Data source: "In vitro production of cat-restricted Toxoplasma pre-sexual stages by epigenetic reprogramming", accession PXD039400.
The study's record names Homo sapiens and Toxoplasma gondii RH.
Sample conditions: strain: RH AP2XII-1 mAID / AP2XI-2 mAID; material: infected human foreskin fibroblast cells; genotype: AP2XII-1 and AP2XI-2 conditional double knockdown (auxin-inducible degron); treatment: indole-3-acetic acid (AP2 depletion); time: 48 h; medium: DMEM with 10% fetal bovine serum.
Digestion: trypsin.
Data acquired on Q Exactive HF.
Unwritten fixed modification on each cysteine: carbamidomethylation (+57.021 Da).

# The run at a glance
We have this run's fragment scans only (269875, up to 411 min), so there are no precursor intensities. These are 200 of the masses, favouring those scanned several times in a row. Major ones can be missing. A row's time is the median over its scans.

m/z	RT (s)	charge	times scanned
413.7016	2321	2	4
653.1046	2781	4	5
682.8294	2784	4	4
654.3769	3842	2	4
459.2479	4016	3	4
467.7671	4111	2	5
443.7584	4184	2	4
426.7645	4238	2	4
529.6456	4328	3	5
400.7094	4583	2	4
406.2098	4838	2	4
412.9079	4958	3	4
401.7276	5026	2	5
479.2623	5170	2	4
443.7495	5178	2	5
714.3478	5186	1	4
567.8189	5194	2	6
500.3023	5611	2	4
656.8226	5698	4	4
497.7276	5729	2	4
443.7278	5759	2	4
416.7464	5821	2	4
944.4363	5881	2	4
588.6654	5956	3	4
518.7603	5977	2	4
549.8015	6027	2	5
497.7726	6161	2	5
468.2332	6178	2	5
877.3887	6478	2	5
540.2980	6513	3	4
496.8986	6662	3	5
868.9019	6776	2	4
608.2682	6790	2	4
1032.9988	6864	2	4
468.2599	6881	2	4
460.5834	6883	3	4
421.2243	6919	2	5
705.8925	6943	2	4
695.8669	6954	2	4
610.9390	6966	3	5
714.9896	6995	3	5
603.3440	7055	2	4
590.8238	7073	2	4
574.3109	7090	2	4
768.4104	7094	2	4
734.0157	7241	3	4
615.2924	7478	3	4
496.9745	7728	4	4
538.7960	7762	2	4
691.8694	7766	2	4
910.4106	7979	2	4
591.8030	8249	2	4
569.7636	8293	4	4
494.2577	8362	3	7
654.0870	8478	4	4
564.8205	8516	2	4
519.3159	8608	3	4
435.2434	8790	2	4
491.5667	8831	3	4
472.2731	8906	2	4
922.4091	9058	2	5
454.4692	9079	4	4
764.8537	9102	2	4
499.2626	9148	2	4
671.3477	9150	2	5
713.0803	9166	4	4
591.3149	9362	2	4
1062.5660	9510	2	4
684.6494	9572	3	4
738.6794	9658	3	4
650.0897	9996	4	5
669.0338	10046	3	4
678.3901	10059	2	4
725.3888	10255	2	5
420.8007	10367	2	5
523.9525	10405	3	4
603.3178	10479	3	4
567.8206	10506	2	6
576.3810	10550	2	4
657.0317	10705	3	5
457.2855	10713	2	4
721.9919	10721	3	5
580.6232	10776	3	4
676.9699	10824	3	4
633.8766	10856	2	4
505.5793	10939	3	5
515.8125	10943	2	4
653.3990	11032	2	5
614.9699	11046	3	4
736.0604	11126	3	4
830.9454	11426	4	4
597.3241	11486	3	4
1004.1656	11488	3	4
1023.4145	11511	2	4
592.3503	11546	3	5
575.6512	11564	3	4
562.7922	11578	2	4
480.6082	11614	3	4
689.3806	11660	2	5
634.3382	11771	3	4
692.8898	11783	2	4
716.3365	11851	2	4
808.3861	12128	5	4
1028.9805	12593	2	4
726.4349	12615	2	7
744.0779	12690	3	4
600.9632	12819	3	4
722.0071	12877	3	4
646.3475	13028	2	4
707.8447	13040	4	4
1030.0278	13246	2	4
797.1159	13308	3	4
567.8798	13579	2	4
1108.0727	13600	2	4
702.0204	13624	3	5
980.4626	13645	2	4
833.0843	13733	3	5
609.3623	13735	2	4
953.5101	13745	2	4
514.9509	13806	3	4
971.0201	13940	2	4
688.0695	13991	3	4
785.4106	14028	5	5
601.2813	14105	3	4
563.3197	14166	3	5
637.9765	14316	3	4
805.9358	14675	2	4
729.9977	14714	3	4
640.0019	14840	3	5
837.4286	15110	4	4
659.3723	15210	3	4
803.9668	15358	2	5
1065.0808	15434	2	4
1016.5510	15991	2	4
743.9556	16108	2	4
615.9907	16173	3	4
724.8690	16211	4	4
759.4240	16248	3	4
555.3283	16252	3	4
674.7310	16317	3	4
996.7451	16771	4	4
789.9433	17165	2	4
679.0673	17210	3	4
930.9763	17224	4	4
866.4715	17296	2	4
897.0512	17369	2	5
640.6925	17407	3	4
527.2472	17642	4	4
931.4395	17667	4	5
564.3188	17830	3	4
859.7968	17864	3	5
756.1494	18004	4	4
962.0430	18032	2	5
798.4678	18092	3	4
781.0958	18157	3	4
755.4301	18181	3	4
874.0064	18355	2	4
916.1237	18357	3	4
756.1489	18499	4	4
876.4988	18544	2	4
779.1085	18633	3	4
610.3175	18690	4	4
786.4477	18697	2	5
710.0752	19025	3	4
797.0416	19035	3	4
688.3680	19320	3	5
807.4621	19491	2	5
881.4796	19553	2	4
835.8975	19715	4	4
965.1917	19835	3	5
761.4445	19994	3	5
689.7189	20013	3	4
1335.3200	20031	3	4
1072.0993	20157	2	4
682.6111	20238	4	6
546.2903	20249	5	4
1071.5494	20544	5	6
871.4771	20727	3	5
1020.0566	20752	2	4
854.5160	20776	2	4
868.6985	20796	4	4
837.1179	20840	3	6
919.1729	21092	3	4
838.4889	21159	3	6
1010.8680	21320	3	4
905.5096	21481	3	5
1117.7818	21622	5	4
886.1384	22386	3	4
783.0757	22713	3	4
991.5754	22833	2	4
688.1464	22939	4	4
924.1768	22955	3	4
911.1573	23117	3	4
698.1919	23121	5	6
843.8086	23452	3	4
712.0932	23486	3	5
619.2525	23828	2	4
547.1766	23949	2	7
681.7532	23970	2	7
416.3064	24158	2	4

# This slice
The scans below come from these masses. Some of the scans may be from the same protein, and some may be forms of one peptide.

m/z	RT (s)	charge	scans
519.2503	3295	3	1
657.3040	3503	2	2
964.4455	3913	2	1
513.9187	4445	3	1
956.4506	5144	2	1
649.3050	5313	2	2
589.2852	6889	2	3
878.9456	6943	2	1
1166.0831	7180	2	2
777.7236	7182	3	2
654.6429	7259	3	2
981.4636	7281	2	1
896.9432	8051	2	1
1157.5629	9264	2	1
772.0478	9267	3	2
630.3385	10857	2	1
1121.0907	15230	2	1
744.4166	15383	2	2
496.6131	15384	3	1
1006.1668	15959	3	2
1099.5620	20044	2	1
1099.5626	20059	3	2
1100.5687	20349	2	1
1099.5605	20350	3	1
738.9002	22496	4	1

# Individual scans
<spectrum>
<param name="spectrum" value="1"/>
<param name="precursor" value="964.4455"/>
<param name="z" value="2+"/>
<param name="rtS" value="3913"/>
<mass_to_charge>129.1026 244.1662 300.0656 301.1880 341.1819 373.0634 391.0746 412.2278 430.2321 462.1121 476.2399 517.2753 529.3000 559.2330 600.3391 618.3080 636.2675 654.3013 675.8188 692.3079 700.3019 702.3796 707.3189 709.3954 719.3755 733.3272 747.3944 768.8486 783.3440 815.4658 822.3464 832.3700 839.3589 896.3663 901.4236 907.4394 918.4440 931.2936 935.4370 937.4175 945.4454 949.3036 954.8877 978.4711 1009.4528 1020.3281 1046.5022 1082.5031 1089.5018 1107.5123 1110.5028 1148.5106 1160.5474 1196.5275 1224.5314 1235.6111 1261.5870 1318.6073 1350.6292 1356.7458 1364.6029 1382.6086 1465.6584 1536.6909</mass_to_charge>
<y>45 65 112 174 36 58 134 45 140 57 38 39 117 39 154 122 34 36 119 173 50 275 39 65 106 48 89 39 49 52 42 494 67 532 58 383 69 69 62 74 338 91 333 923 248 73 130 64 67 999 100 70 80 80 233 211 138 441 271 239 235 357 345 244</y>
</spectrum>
Marked peaks:
896.3663 y8
832.3700 y8-CH4SO
1318.6073 y13-CH4SO
1382.6086 y13
1009.4528 y9
1364.6029 y13-H2O
1224.5314 y11
692.3079 y6
1261.5870 y12-CH4SO
1046.5022 y10-CH4SO
1110.5028 y10
1160.5474 y11-CH4SO
918.4440 b9
839.3589 y7
129.1026 y1-H2O
476.2399 y4
654.3013 y12-H2O^2
341.1819 b4-H2O
Putative peptide: VTTGWGTNTIGM[Oxidation]SEEEAK isolated at M+1, strong

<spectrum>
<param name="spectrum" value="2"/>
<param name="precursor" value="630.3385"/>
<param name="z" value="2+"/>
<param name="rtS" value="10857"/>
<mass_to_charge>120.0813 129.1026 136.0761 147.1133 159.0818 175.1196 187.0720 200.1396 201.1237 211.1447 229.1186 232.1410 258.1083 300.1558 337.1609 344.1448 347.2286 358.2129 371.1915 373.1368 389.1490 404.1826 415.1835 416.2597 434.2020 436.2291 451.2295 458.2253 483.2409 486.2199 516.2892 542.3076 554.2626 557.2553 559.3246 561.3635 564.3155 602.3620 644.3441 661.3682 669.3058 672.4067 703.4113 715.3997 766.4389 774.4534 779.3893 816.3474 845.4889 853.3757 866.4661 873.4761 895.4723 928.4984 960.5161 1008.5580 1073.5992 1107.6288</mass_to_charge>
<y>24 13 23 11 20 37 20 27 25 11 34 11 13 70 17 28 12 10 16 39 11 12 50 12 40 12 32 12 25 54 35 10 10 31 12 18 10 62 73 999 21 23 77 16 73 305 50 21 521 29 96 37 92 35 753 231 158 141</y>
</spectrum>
Marked peaks:
661.3682 y5
960.5161 y8
845.4889 y7
774.4534 y6
1073.5992 y9
644.3441 y5-NH3
300.1558 b3
486.2199 b5
415.1835 b4
434.2020 y3-NH3
175.1196 y1
229.1186 int(DI)
451.2295 y3
344.1448 int(DID)
201.1237 int(DI-CO)
120.0813 immonium F
187.0720 b2
458.2253 a5
211.1447 int(LP)
358.2129 int(PIF)
564.3155 y4
Putative peptide: ADIDALPIFER, very strong
Probably mixed in: NLDVDNLVIEHIQVNR, 3+, precursor 631.01. Ions: y4 516.2892, b5 557.2553, y7 895.4723, y8 1008.5580, y9 1107.6288

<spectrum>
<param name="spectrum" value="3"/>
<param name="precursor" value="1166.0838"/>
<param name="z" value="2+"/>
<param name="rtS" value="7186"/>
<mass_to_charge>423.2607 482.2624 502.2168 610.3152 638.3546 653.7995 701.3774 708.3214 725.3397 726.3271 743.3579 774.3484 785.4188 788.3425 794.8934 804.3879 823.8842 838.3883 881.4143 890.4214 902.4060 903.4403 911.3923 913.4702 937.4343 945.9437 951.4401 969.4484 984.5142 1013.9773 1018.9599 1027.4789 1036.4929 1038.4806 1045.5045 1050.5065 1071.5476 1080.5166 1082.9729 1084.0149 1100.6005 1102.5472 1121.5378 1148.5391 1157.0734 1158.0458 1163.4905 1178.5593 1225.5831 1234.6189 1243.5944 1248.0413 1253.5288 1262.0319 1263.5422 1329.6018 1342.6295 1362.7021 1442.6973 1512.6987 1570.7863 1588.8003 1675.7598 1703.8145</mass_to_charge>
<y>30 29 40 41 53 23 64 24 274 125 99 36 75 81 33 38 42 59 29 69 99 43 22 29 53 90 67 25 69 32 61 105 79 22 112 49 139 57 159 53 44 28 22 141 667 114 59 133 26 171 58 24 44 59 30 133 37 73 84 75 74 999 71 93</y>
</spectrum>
Marked peaks:
1588.8003 y13
1157.0734 p-H2O^2
725.3397 b6-H2O
1234.6189 y10
1071.5476 y9
726.3271 b6-NH3
1045.5045 y17^2
1027.4789 b17-H2O^2
743.3579 b6
1703.8145 y14
945.9437 b16-H2O^2
1036.4929 b17^2
785.4188 y6
1570.7863 y13-H2O
1362.7021 y11
984.5142 y8
951.4401 b8-H2O
838.3883 b14-H2O^2
1243.5944 b10-NH3
1080.5166 b9-NH3
638.3546 y5
1084.0149 b18-H2O^2
610.3152 b5-H2O
502.2168 int(KEED)
794.8934 y13^2
423.2607 y3
913.4702 y7
482.2624 b4-NH3
969.4484 b8
Putative peptide: QLKEEDPEKYSAQFSQYIK, very strong

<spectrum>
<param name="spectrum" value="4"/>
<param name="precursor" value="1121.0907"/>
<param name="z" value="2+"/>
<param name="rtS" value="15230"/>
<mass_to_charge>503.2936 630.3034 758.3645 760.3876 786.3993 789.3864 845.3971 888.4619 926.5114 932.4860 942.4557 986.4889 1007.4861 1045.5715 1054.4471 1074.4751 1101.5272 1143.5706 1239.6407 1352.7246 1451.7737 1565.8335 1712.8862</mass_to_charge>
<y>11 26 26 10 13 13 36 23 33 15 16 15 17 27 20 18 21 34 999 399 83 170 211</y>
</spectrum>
Marked peaks:
1239.6407 y11
1352.7246 y12
1712.8862 y15
1565.8335 y14
1451.7737 y13
926.5114 y8
888.4619 b9
789.3864 b8
503.2936 y5
Putative peptide: IQGGTAFNVIPSEYFIGGTIR isolated at M+1, strong

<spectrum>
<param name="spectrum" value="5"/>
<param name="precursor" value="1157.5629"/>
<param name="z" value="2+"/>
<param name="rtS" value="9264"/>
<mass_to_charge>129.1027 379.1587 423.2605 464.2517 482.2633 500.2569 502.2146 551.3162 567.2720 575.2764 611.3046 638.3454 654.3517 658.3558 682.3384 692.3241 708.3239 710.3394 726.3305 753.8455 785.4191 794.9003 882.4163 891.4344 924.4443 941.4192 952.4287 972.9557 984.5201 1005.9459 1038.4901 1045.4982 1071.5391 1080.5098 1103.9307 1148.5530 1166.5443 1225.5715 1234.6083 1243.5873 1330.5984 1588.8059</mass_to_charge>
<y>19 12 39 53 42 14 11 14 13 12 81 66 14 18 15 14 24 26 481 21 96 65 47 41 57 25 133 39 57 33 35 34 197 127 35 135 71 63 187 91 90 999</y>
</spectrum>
Relative to scan 3, this peptide measures about 17.04 Da lighter. Recurring here: scan 3's y5, y6, y8, y9, y10, y13, y13^2 and y17^2. Moved by the same mass: that scan's b6 to 726.3305.
Marked peaks:
1588.8059 y13
726.3305 b6
1071.5391 y9
1234.6083 y10
1148.5530 p-H2O^2
952.4287 b8
1080.5098 b9
785.4191 y6
1243.5873 b10
1330.5984 b11
611.3046 b5
638.3454 y5
794.9003 y13^2
1225.5715 b10-H2O
984.5201 y8
464.2517 b4-H2O
882.4163 b15^2
482.2633 b4
972.9557 y16-NH3^2
423.2605 y3
1045.4982 y17^2
708.3239 b6-H2O
129.1027 y1-H2O
551.3162 y4
692.3241 b12-H2O^2
379.1587 int(SQY)
502.2146 int(KEED)
Putative peptide: [Gln->pyro-Glu]-QLKEEDPEKYSAQFSQYIK, strong

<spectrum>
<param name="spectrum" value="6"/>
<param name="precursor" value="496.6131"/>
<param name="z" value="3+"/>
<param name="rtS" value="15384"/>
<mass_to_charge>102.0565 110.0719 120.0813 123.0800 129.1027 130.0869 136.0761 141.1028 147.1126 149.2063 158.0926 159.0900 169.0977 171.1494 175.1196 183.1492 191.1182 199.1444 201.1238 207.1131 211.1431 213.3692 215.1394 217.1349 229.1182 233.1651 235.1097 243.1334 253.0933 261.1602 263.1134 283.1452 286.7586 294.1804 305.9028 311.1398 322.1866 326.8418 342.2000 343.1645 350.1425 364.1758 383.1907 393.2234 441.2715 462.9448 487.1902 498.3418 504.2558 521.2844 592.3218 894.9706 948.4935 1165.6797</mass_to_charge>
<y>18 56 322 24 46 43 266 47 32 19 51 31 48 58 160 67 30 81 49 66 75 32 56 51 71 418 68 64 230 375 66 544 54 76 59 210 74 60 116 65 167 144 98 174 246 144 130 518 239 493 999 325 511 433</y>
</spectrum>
Marked peaks:
592.3218 y5
948.4935 y8
521.2844 y4
120.0813 immonium F
441.2715 b4
504.2558 y4-NH3
393.2234 y3
175.1196 y1
342.2000 int(VEL)
199.1444 b2
322.1866 y2
343.1645 int(VEN)
171.1494 a2
158.0926 y1-NH3
102.0565 immonium E
Putative peptide: VVELVENLAQAFR, very strong

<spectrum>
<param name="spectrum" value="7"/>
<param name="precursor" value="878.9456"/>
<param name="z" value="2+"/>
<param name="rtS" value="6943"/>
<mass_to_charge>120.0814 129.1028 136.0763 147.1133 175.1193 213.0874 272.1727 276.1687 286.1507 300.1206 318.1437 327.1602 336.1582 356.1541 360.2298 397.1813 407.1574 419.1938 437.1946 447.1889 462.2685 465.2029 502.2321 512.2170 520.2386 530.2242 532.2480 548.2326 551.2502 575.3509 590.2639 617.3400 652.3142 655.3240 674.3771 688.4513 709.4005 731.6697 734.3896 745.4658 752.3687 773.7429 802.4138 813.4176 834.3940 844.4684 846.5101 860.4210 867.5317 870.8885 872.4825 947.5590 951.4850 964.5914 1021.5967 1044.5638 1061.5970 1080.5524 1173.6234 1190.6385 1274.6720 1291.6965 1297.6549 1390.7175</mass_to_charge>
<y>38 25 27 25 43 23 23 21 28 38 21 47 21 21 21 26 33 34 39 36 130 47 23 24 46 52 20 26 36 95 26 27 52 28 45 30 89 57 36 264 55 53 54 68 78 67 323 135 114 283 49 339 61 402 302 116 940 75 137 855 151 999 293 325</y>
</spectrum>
Marked peaks:
1291.6965 y12
1061.5970 y10
1190.6385 y11
947.5590 y9
846.5101 y8
745.4658 y7
1274.6720 y12-NH3
1173.6234 y11-NH3
462.2685 y4
1044.5638 y10-NH3
575.3509 y5
465.2029 b4
175.1193 y1
120.0814 immonium F
300.1206 b3-H2O
447.1889 b4-H2O
688.4513 y6
548.2326 b5-H2O
213.0874 b2-H2O
276.1687 y2
336.1582 int(TSF)
Putative peptide: ETSFTENTTGLISVTR isolated at M+1, very strong

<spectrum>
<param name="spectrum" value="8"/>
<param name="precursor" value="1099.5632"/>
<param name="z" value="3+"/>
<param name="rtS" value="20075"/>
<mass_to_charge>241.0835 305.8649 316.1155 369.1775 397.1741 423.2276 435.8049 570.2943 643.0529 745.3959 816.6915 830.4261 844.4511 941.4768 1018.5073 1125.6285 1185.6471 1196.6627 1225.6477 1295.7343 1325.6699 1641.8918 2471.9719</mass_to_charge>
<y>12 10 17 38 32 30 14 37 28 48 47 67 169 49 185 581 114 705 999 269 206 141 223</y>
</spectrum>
Marked peaks:
1225.6477 y23^2
1196.6627 y12
1125.6285 y11
1295.7343 y13
1325.6699 y25-H2O^2
844.4511 y8
570.2943 int(PPVEF)
397.1741 b4-H2O
423.2276 int(PPVE)
316.1155 b3
241.0835 b2-H2O
Putative peptide: EEGVLTM[Oxidation]APPVEFIFGMHVAPALPTGELATR, weak

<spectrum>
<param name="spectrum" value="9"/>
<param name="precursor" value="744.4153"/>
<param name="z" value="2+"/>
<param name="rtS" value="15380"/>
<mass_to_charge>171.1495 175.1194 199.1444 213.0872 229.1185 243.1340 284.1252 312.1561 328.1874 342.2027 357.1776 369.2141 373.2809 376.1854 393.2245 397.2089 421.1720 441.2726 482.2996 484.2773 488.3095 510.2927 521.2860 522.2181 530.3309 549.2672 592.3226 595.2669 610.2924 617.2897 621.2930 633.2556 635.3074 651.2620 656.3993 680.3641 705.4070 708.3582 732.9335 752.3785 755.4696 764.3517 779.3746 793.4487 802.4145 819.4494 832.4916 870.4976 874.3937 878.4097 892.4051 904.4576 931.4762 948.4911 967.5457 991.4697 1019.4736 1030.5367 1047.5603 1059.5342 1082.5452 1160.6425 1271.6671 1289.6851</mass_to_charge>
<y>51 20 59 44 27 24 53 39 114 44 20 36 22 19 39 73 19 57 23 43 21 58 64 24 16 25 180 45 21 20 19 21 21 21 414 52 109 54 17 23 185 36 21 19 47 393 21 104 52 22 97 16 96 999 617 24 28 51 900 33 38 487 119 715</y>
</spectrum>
The same neutral mass as scan 6, in a different charge state and at about the same time. Recurring here: that scan's b2, b4, y1, y3, y4, y5 and y8.
Marked peaks:
948.4911 y8
1047.5603 y9
1289.6851 y11
967.5457 b9
1160.6425 y10
819.4494 y7
592.3226 y5
1271.6671 y11-H2O
328.1874 b3
705.4070 y6
931.4762 y8-NH3
521.2860 y4
199.1444 b2
441.2726 b4
1030.5367 y9-NH3
171.1495 a2
802.4145 y7-NH3
342.2027 int(VEL)
393.2245 y3
229.1185 int(VE)
243.1340 int(EL)
175.1194 y1
357.1776 int(ENL)
Putative peptide: VVELVENLAQAFR, very strong
Probably mixed in: GAIETYQEVASLPDVPADLLK, 3+, precursor 743.73. Ions: y3 373.2809, y4 488.3095, b6 635.3074, y6 656.3993, y7 755.4696, y8 870.4976, b8 892.4051, b9 991.4697

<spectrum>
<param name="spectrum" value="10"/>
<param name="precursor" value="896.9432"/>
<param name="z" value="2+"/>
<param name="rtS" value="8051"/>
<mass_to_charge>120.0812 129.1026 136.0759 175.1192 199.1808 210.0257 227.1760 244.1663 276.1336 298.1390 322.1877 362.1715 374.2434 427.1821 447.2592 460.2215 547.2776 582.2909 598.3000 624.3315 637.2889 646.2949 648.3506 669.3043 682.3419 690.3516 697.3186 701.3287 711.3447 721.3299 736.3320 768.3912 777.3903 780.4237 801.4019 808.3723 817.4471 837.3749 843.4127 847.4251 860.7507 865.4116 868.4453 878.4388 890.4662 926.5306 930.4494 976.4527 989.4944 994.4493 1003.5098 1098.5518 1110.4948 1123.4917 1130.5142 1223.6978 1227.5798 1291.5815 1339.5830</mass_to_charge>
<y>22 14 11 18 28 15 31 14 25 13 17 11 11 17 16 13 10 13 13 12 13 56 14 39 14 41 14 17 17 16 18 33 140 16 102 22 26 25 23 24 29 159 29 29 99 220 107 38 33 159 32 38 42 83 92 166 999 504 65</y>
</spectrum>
Marked peaks:
1227.5798 y13-CH4SO
1291.5815 y13
865.4116 y9
994.4493 y10
930.4494 y10-CH4SO
801.4019 y9-CH4SO
1123.4917 y11
646.2949 y13^2
227.1760 b2
199.1808 a2
276.1336 int(FQ)
120.0812 immonium F
175.1192 y1
427.1821 int(PAEE)
637.2889 y13-H2O^2
298.1390 int(PAE)
374.2434 b3
Putative peptide: LIFQPAEEGGGGALM[Oxidation]MR, weak / LIFQPAEEGGGGALMM[Oxidation]R, weak
These differ only in where the modification sits.

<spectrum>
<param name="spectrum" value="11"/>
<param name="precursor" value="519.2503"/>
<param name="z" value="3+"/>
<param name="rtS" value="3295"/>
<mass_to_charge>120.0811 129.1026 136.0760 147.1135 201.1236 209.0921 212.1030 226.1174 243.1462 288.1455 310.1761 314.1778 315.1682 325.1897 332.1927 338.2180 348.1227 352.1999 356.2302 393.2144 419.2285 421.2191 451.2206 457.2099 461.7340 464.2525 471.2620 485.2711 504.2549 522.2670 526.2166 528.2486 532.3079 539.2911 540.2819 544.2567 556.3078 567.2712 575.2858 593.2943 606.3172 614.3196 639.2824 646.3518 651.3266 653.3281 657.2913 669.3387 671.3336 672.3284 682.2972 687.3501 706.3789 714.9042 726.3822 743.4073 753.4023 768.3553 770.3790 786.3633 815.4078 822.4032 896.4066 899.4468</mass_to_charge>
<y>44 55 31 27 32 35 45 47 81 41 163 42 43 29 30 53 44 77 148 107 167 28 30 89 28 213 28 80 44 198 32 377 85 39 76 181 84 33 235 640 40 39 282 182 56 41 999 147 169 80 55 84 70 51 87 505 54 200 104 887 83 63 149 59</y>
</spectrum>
Marked peaks:
657.2913 y5
786.3633 b7
593.2943 y5-CH4SO
528.2486 y4
639.2824 y5-H2O
464.2525 y4-CH4SO
768.3553 b7-H2O
671.3336 b6
310.1761 y2
356.2302 b3
393.2144 y3-CH4SO
770.3790 y6
457.2099 y3
556.3078 b5
243.1462 b2
485.2711 b4
706.3789 y6-CH4SO
899.4468 b8
129.1026 y1-H2O
338.2180 b3-H2O
226.1174 b2-NH3
348.1227 int(EAM[Oxidation])
653.3281 b6-H2O
136.0760 immonium Y
147.1135 y1
Putative peptide: NKIEADDIEAM[Oxidation]YK, very strong
Probably mixed in: TLHSTFQPNISQGK, 3+, precursor 519.94. Ions: y3 332.1927, b3 352.1999, y5 532.3079, y6 646.3518, b6 687.3501, y7 743.4073, b7 815.4078

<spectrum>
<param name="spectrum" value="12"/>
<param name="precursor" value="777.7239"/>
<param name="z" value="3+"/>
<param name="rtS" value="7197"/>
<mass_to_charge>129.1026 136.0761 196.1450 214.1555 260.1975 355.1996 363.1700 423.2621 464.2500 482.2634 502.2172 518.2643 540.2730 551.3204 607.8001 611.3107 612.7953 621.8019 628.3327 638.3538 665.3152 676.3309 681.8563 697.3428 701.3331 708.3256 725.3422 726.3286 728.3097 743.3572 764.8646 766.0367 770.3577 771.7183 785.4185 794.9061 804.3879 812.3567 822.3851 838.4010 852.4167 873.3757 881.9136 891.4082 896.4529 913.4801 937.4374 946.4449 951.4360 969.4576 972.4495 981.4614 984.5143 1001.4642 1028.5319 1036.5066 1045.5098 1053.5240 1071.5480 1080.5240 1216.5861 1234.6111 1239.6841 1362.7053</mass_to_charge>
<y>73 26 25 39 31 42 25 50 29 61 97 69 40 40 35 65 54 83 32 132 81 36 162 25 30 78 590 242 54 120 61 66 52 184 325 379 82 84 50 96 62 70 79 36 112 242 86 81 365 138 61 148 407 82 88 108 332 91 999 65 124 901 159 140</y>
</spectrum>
The same neutral mass as scan 3, at another charge and at about the same time. Recurring here: that scan's y6, y7, y8, y9, y10, y11, y13^2 and y17^2.
Marked peaks:
1071.5480 y9
1234.6111 y10
725.3422 b6-H2O
984.5143 y8
794.9061 y13^2
951.4360 b8-H2O
1045.5098 y17^2
785.4185 y6
913.4801 y7
726.3286 b6-NH3
771.7183 p-H2O^3
681.8563 y11^2
981.4614 y16^2
1362.7053 y11
969.4576 b8
638.3538 y5
743.3572 b6
896.4529 y7-NH3
1036.5066 y17-H2O^2
502.2172 int(KEED)
838.4010 b14-H2O^2
621.8019 b10-H2O^2
946.4449 b16-NH3^2
665.3152 b11-H2O^2
881.9136 b15-H2O^2
129.1026 y1-H2O
518.2643 int(PEKY)
611.3107 b5-NH3
1080.5240 b9-NH3
852.4167 y14^2
972.4495 y16-H2O^2
482.2634 b4-NH3
764.8646 b13-H2O^2
423.2621 y3
355.1996 int(PEK)
551.3204 y4
540.2730 b9-H2O^2
214.1555 a2
676.3309 int(PEKYSA)
628.3327 b5
260.1975 y2
701.3331 b12-NH3^2
136.0761 immonium Y
697.3428 y17^3
363.1700 int(QFS)
Putative peptide: QLKEEDPEKYSAQFSQYIK, very strong

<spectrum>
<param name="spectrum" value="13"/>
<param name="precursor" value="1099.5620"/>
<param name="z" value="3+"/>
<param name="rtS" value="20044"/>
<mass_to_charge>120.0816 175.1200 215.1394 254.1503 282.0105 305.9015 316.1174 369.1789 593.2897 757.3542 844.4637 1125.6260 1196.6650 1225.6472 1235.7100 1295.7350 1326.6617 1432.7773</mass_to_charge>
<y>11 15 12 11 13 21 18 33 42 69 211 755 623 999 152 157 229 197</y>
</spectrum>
Marked peaks:
1225.6472 y23^2
1125.6260 y11
1196.6650 y12
844.4637 y8
1432.7773 y14
1295.7350 y13
316.1174 b3
175.1200 y1
215.1394 int(LT)
120.0816 immonium F
Putative peptide: EEGVLTM[Oxidation]APPVEFIFGMHVAPALPTGELATR, strong

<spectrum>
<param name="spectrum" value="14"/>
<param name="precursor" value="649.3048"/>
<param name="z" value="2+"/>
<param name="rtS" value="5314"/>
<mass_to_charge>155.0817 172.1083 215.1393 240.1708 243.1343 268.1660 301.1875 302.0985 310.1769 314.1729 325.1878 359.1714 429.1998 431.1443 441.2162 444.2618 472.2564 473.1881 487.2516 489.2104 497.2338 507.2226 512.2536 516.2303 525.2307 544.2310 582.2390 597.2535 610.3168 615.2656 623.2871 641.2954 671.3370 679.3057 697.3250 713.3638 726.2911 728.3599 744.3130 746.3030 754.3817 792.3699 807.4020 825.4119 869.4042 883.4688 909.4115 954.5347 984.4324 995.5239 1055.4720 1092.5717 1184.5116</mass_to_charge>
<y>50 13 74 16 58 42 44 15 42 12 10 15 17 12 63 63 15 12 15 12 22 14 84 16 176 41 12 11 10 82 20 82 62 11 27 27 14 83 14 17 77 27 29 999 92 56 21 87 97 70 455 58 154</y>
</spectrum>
Marked peaks:
1055.4720 y9
1184.5116 y10
984.4324 y8
869.4042 y7
512.2536 y4
641.2954 y5
754.3817 y6
215.1393 a2
441.2162 y3
243.1343 b2
310.1769 y2
544.2310 b5
623.2871 y5-H2O
429.1998 b4
516.2303 a5
302.0985 int(ADD)
314.1729 b3
473.1881 int(DDIE)
431.1443 int(EADD)
Putative peptide: IEADDIEAMYK, very strong
Probably mixed in: GFPGLPGPSGEPGK, 2+, precursor 648.84. Ions: y3 301.1875, b4 359.1714, b5 472.2564, y5 487.2516, y7 671.3370, y8 728.3599, y9 825.4119, y12 1092.5717

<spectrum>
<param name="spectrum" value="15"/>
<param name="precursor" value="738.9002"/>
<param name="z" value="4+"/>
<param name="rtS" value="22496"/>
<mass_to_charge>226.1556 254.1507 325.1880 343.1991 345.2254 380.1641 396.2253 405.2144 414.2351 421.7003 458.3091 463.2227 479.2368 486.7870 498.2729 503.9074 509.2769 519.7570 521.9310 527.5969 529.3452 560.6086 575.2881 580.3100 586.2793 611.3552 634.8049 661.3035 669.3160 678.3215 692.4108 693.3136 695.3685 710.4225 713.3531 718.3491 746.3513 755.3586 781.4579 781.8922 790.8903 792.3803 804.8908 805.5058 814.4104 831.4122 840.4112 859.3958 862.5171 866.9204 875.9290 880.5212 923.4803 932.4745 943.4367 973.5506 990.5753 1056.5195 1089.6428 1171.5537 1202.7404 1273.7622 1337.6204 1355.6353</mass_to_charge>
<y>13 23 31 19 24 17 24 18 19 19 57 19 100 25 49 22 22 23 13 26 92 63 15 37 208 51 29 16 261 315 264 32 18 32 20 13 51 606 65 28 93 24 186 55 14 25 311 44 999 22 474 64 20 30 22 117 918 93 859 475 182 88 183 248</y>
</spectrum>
Marked peaks:
862.5171 y8
990.5753 y9
1089.6428 y10
755.3586 b16^2
1171.5537 b12
875.9290 b19^2
678.3215 b14^2
840.4112 b18^2
692.4108 y6
669.3160 b14-H2O^2
1355.6353 b14
586.2793 b12^2
804.8908 b17^2
1337.6204 b14-H2O
973.5506 y9-NH3
479.2368 b6
1056.5195 b11
529.3452 y5
1273.7622 y12
560.6086 b18^3
458.3091 y4
746.3513 b16-H2O^2
325.1880 int(GAVP)
932.4745 b20^2
634.8049 b13^2
831.4122 b18-H2O^2
345.2254 y3
396.2253 int(PGVAA)
254.1507 int(PGV)
519.7570 b11-H2O^2
503.9074 b16^3
866.9204 b19-H2O^2
943.4367 b10
713.3531 b8
421.7003 b9^2
463.2227 b10-H2O^2
405.2144 int(GLYA)
380.1641 b5
Putative peptide: GGHGAVPHETIDPSPGVAAIVQGLYAIVAR, very strong

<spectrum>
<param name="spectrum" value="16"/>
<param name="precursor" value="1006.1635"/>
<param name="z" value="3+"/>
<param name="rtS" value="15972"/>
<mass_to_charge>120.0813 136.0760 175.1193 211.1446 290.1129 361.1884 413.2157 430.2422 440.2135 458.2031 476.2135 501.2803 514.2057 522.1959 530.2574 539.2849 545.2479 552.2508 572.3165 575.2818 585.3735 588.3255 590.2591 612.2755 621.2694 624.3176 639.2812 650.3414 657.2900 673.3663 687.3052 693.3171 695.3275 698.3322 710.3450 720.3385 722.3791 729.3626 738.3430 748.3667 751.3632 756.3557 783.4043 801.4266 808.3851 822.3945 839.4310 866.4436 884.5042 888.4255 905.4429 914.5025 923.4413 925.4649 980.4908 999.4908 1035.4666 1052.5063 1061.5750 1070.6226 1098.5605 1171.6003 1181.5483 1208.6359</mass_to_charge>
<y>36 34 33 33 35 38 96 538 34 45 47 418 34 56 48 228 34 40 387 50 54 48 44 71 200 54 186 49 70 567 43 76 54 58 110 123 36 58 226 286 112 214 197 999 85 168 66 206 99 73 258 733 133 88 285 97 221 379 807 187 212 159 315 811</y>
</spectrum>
Marked peaks:
801.4266 y8
1208.6359 y11
1061.5750 y10
914.5025 y9
673.3663 y7
430.2422 y4
501.2803 y5
572.3165 y6
539.2849 int(PLVND)
738.3430 b7-H2O
756.3557 b7
783.4043 y8-H2O
639.2812 b6-H2O
1171.6003 y22-NH3^2
413.2157 y4-NH3
657.2900 b6
476.2135 b5-H2O
120.0813 immonium F
290.1129 b3-H2O
136.0760 immonium Y
211.1446 int(PL)
175.1193 y1
Putative peptide: YGSVSYVPLVNDPDATEFFIQTAAPASR isolated at M+1, weak / YGSVSYVPLVN[Deamidated]DPDATEFFIQTAAPASR, very weak
The 1 Da shift has two readings: isotope or deamidation.

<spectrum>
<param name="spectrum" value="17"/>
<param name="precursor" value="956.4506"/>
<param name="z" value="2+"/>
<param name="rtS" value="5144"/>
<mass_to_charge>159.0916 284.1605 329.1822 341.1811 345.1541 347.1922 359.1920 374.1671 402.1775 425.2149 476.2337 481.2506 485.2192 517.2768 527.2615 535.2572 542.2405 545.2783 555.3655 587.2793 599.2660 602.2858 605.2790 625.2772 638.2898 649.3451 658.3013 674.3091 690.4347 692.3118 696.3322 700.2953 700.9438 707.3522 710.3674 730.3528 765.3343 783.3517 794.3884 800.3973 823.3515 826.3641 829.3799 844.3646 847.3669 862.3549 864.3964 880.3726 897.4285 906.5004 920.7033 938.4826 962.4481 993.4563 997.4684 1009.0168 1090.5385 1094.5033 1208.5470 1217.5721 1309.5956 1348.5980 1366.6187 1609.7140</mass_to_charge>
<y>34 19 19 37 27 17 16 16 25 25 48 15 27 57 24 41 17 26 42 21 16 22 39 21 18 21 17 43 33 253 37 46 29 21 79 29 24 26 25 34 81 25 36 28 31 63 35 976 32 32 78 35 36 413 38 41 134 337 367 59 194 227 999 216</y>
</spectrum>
Marked peaks:
1366.6187 y13
880.3726 y8
993.4563 y9
1208.5470 y11
1094.5033 y10
692.3118 y6
1348.5980 y13-H2O
1609.7140 y15
1309.5956 y12
823.3515 y7
862.3549 y8-H2O
517.2768 a5
476.2337 y4
605.2790 y5
341.1811 b4-H2O
159.0916 immonium W
847.3669 y16-NH3^2
345.1541 int(TGW)
545.2783 b5
402.1775 int(TGWG)
527.2615 b5-H2O
284.1605 b3-H2O
329.1822 y3-H2O
347.1922 y3
359.1920 b4
374.1671 int(GTNT)
Putative peptide: VTTGWGTNTIGMSEEEAK isolated at M+1, very strong

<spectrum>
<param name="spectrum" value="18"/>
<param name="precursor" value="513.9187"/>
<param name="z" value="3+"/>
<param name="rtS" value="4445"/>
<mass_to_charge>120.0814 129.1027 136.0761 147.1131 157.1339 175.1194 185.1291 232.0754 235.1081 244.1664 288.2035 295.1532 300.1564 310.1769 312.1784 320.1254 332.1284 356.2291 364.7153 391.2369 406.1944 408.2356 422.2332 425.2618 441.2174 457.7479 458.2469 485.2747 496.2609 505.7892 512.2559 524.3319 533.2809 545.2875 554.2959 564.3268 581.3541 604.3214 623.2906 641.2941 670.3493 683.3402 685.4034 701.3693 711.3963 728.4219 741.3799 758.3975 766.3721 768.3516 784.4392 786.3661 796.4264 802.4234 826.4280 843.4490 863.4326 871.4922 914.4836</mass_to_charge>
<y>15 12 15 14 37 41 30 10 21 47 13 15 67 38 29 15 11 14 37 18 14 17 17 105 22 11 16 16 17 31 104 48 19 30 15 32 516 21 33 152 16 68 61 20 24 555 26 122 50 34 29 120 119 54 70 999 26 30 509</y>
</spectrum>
Against scan 11, this peptide measures about 15.99 Da lighter. Shared peaks include scan 11's b3, b4, b7, y1 and y2. Shifted by that mass: that scan's y3 to 441.2174, y4 to 512.2559, y5 to 641.2941.
Marked peaks:
641.2941 y5
786.3661 b7
512.2559 y4
310.1769 y2
768.3516 b7-H2O
623.2906 y5-H2O
441.2174 y3
485.2747 b4
136.0761 immonium Y
147.1131 y1
356.2291 b3
129.1027 y1-H2O
Putative peptide: NKIEADDIEAMYK, strong

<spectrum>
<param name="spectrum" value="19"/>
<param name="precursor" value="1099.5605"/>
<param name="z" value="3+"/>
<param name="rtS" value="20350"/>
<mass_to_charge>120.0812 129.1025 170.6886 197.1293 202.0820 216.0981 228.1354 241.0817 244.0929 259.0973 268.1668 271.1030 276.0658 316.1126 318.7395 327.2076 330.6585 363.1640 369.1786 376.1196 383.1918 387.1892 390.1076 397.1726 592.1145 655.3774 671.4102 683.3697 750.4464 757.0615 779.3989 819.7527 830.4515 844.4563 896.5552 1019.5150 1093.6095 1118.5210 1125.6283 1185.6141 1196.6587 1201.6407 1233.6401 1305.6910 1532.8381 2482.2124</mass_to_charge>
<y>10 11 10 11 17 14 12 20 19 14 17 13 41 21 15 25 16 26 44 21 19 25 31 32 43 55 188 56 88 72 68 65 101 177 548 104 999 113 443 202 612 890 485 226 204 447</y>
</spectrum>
The same precursor as scan 13, but 5 min later. A modification may sit on another residue here, which would move the fragments between the two sites. The peaks in common include that scan's b3, y8, y11 and y12.
Marked peaks:
1201.6407 y23-CH4SO^2
1196.6587 y12
1233.6401 y23^2
1125.6283 y11
844.4563 y8
397.1726 b4-H2O
316.1126 b3
241.0817 b2-H2O
268.1668 int(VAP)
259.0973 b2
120.0812 immonium F
Putative peptide: EEGVLTMAPPVEFIFGM[Oxidation]HVAPALPTGELATR, weak

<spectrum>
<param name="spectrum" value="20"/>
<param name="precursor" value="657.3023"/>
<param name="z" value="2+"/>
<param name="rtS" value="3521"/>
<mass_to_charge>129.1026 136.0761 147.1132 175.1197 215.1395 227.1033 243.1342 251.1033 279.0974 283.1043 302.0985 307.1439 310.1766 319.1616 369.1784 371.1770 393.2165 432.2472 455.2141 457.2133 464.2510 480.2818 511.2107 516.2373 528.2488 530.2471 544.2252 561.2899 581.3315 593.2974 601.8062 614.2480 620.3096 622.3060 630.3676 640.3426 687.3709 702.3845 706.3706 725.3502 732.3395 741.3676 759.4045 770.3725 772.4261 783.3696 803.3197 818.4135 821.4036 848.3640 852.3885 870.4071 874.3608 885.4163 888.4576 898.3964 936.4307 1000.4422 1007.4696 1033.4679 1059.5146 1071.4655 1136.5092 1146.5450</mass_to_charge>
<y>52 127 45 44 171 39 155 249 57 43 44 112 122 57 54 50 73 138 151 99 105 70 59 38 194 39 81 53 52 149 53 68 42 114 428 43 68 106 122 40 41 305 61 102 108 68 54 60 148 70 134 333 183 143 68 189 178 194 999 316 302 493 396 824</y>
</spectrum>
Against scan 14, the neutral mass is about 15.99 Da heavier. Shared peaks include scan 14's b2, b5 and y2. Moved by the same mass: that scan's y3 to 457.2133, y4 to 528.2488, y6 to 770.3725, y8 to 1000.4422, y9 to 1071.4655.
Marked peaks:
1007.4696 y9-CH4SO
1071.4655 y9
1136.5092 y10-CH4SO
528.2488 y4
1000.4422 y8
936.4307 y8-CH4SO
215.1395 a2
243.1342 b2
593.2974 y5-CH4SO
821.4036 y7-CH4SO
136.0761 immonium Y
310.1766 y2
464.2510 y4-CH4SO
770.3725 y6
457.2133 y3
544.2252 b5
393.2165 y3-CH4SO
129.1026 y1-H2O
147.1132 y1
302.0985 int(ADD)
Putative peptide: IEADDIEAM[Oxidation]YK, very strong
Probably mixed in: DYYECTGIYK, 2+, precursor 656.28. Ions: b2 279.0974, y4 480.2818, y5 581.3315, y7 870.4071, y8 1033.4679

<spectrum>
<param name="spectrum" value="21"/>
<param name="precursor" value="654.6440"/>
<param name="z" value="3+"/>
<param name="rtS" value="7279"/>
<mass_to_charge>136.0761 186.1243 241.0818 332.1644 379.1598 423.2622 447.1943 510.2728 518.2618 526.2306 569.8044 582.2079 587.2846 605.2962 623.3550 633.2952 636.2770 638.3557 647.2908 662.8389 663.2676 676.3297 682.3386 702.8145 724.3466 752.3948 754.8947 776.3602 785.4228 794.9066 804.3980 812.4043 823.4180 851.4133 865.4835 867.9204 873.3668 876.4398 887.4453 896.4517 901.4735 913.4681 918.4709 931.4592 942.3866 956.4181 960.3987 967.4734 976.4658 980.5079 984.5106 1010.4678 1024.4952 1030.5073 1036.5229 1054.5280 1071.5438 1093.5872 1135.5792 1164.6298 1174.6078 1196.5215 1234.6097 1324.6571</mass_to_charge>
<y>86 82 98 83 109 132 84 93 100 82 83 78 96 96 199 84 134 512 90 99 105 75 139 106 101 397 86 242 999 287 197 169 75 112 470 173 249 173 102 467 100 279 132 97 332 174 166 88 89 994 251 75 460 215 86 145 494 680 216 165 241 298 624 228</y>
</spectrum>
Compared with scan 12, this peptide measures about 369.24 Da lighter. The peaks in common include that scan's y3, y5, y6, y7, y8, y9, y10 and y13^2.
Marked peaks:
785.4228 y6
1234.6097 y10
638.3557 y5
1071.5438 y9
896.4517 y7-NH3
794.9066 y13^2
913.4681 y7
984.5106 y8
873.3668 b7-H2O
960.3987 b8-H2O
1054.5280 y9-NH3
423.2622 y3
379.1598 int(SQY)
518.2618 int(PEKY)
241.0818 b2-H2O
605.2962 int(PEKYS)
967.4734 y8-NH3
136.0761 immonium Y
526.2306 int(FSQY)
582.2079 b5-H2O
676.3297 int(PEKYSA)
Putative peptide: EEDPEKYSAQFSQYIK, very strong

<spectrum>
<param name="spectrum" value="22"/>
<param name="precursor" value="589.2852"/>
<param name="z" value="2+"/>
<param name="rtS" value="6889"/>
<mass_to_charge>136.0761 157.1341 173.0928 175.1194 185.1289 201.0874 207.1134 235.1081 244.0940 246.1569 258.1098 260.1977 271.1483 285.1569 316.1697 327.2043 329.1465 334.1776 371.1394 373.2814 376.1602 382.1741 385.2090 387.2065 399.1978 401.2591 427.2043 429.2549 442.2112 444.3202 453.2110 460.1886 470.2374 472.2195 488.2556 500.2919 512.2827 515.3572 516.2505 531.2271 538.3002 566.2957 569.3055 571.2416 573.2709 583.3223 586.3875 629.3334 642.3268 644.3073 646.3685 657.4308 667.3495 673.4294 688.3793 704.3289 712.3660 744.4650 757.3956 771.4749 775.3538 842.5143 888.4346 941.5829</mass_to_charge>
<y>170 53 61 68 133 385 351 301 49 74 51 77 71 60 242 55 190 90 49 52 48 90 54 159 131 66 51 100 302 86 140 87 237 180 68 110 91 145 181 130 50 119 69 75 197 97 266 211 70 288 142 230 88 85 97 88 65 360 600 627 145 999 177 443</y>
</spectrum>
Marked peaks:
757.3956 b7
201.0874 y2-H2O
316.1697 b3
629.3334 b6
329.1465 int(AEQ)
888.4346 b8
387.2065 int(AMIA)
185.1289 b2
531.2271 y5-H2O
500.2919 b5
429.2549 b4
460.1886 int(AEQM)
401.2591 a4
157.1341 a2
Putative peptide: IAMIAEQMAEA, very strong

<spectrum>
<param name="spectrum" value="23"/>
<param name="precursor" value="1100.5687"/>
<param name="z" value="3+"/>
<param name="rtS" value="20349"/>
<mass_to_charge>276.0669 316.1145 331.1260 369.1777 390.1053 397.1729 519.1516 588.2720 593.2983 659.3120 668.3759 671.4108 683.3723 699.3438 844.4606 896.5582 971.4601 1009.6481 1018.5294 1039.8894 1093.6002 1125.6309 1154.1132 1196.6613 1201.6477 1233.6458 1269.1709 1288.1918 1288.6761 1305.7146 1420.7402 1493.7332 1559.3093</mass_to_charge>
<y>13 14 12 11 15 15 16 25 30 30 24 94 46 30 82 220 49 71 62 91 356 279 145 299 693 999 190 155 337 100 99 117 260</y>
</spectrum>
Marked peaks:
1233.6458 y23^2
1201.6477 y23-CH4SO^2
1196.6613 y12
1125.6309 y11
1269.1709 y24^2
844.4606 y8
397.1729 b4-H2O
316.1145 b3
Putative peptide: EEGVLTMAPPVEFIFGM[Oxidation]HVAPALPTGELATR isolated at M+3, weak

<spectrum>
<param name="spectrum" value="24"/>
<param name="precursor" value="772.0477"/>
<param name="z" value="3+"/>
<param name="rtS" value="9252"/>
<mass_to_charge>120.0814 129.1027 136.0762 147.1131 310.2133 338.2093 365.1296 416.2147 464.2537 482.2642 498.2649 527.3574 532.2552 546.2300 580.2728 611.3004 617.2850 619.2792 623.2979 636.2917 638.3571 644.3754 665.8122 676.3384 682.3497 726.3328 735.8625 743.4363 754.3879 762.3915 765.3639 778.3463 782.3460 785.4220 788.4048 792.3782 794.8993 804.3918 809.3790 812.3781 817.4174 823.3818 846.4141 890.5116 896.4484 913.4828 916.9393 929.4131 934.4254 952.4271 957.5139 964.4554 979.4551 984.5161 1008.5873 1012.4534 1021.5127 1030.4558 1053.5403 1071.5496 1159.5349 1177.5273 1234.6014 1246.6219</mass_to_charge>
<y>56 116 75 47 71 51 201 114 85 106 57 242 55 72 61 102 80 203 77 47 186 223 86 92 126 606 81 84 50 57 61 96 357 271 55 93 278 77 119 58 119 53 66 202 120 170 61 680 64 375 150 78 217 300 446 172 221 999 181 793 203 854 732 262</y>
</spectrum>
The same neutral mass as scan 5, in a different charge state and at about the same time. Shared peaks include that scan's b6, b8, y5, y6, y8, y9, y10 and y13^2.
Marked peaks:
1071.5496 y9
1234.6014 y10
726.3328 b6
952.4271 b8
984.5161 y8
794.8993 y13^2
785.4220 y6
638.3571 y5
1053.5403 y9-H2O
913.4828 y7
896.4484 y7-NH3
129.1027 y1-H2O
482.2642 b4
611.3004 b5
665.8122 b11^2
464.2537 b4-H2O
136.0762 immonium Y
934.4254 b8-H2O
765.3639 b13^2
916.9393 y15^2
120.0814 immonium F
532.2552 b9-NH3^2
823.3818 b7
147.1131 y1
Putative peptide: [Gln->pyro-Glu]-QLKEEDPEKYSAQFSQYIK, very strong

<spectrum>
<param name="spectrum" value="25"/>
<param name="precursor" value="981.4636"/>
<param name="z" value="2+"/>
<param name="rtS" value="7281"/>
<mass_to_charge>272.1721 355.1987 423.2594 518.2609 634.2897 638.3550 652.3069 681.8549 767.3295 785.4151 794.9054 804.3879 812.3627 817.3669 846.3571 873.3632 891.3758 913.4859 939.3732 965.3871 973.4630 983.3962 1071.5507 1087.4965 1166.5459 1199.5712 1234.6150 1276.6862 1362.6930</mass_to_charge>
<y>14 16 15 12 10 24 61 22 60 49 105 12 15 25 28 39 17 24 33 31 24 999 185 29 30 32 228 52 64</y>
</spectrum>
Same neutral mass as scan 21, at another charge and at about the same time. Recurring here: scan 21's y3, y5, y6, y7, y9, y10 and y13^2.
Marked peaks:
1234.6150 y10
1071.5507 y9
794.9054 y13^2
1362.6930 y11
785.4151 y6
873.3632 b7-H2O
638.3550 y5
913.4859 y7
681.8549 y11^2
891.3758 b7
355.1987 int(PEK)
423.2594 y3
518.2609 int(PEKY)
Putative peptide: EEDPEKYSAQFSQYIK, very strong

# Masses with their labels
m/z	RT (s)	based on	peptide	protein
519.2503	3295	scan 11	NKIEADDIEAM[Oxidation]YK	Ribosomal protein L5, putative (B9PV52)
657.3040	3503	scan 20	IEADDIEAM[Oxidation]YK	Ribosomal protein L5, putative (B9PV52)
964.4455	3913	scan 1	VTTGWGTNTIGM[Oxidation]SEEEAK isolated at M+1	Amidohydrolase domain-containing protein (A0A125YWW1)
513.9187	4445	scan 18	NKIEADDIEAMYK	Ribosomal protein L5, putative (B9PV52)
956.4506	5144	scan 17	VTTGWGTNTIGMSEEEAK isolated at M+1	Amidohydrolase domain-containing protein (A0A125YWW1)
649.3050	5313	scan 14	IEADDIEAMYK	Ribosomal protein L5, putative (B9PV52)
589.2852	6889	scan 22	IAMIAEQMAEA	Ribosomal protein L5, putative (B9PV52)
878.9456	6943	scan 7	ETSFTENTTGLISVTR isolated at M+1	Amidohydrolase domain-containing protein (A0A125YWW1)
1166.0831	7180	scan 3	QLKEEDPEKYSAQFSQYIK	Ribosomal protein L5, putative (B9PV52)
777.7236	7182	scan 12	QLKEEDPEKYSAQFSQYIK	Ribosomal protein L5, putative (B9PV52)
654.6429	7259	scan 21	EEDPEKYSAQFSQYIK	Ribosomal protein L5, putative (B9PV52)
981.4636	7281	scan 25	EEDPEKYSAQFSQYIK	Ribosomal protein L5, putative (B9PV52)
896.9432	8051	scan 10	LIFQPAEEGGGGALM[Oxidation]MR (site uncertain)	Amidohydrolase domain-containing protein (A0A125YWW1)
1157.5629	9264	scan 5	[Gln->pyro-Glu]-QLKEEDPEKYSAQFSQYIK	Ribosomal protein L5, putative (B9PV52)
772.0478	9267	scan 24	[Gln->pyro-Glu]-QLKEEDPEKYSAQFSQYIK	Ribosomal protein L5, putative (B9PV52)
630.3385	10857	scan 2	ADIDALPIFER	Amidohydrolase domain-containing protein (A0A125YWW1)
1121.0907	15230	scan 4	IQGGTAFNVIPSEYFIGGTIR isolated at M+1	Amidohydrolase domain-containing protein (A0A125YWW1)
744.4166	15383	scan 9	VVELVENLAQAFR	Amidohydrolase domain-containing protein (A0A125YWW1)
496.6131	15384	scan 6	VVELVENLAQAFR	Amidohydrolase domain-containing protein (A0A125YWW1)
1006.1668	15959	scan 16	YGSVSYVPLVNDPDATEFFIQTAAPASR isolated at M+1 (uncertain)	Amidohydrolase domain-containing protein (A0A125YWW1)
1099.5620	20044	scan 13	EEGVLTM[Oxidation]APPVEFIFGMHVAPALPTGELATR	Amidohydrolase domain-containing protein (A0A125YWW1)
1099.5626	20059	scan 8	EEGVLTM[Oxidation]APPVEFIFGMHVAPALPTGELATR (uncertain)	Amidohydrolase domain-containing protein (A0A125YWW1), if the peptide is right
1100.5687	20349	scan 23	EEGVLTMAPPVEFIFGM[Oxidation]HVAPALPTGELATR isolated at M+3 (uncertain)	Amidohydrolase domain-containing protein (A0A125YWW1), if the peptide is right
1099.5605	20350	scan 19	EEGVLTMAPPVEFIFGM[Oxidation]HVAPALPTGELATR (uncertain)	Amidohydrolase domain-containing protein (A0A125YWW1), if the peptide is right
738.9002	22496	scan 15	GGHGAVPHETIDPSPGVAAIVQGLYAIVAR	Amidohydrolase domain-containing protein (A0A125YWW1)

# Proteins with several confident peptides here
- Scans 1, 2, 4, 6, 7, 9, 10, 13, 15, 16 and 17: 9 peptides of Amidohydrolase domain-containing protein (BN1205_034800, A0A125YWW1, Toxoplasma gondii). These scans cover residues 126-143, 170-180, 225-272, 291-357, 371-383 and 390-417 of its 514 residues. Scans 8, 19 and 23 may belong here too.
- Scans 3, 5, 11, 12, 14, 18, 20, 21, 22, 24 and 25: 5 peptides of Ribosomal protein L5, putative (BN1205_011140, B9PV52, Toxoplasma gondii). These scans cover residues 213-244 and 300-310 of its 310 residues.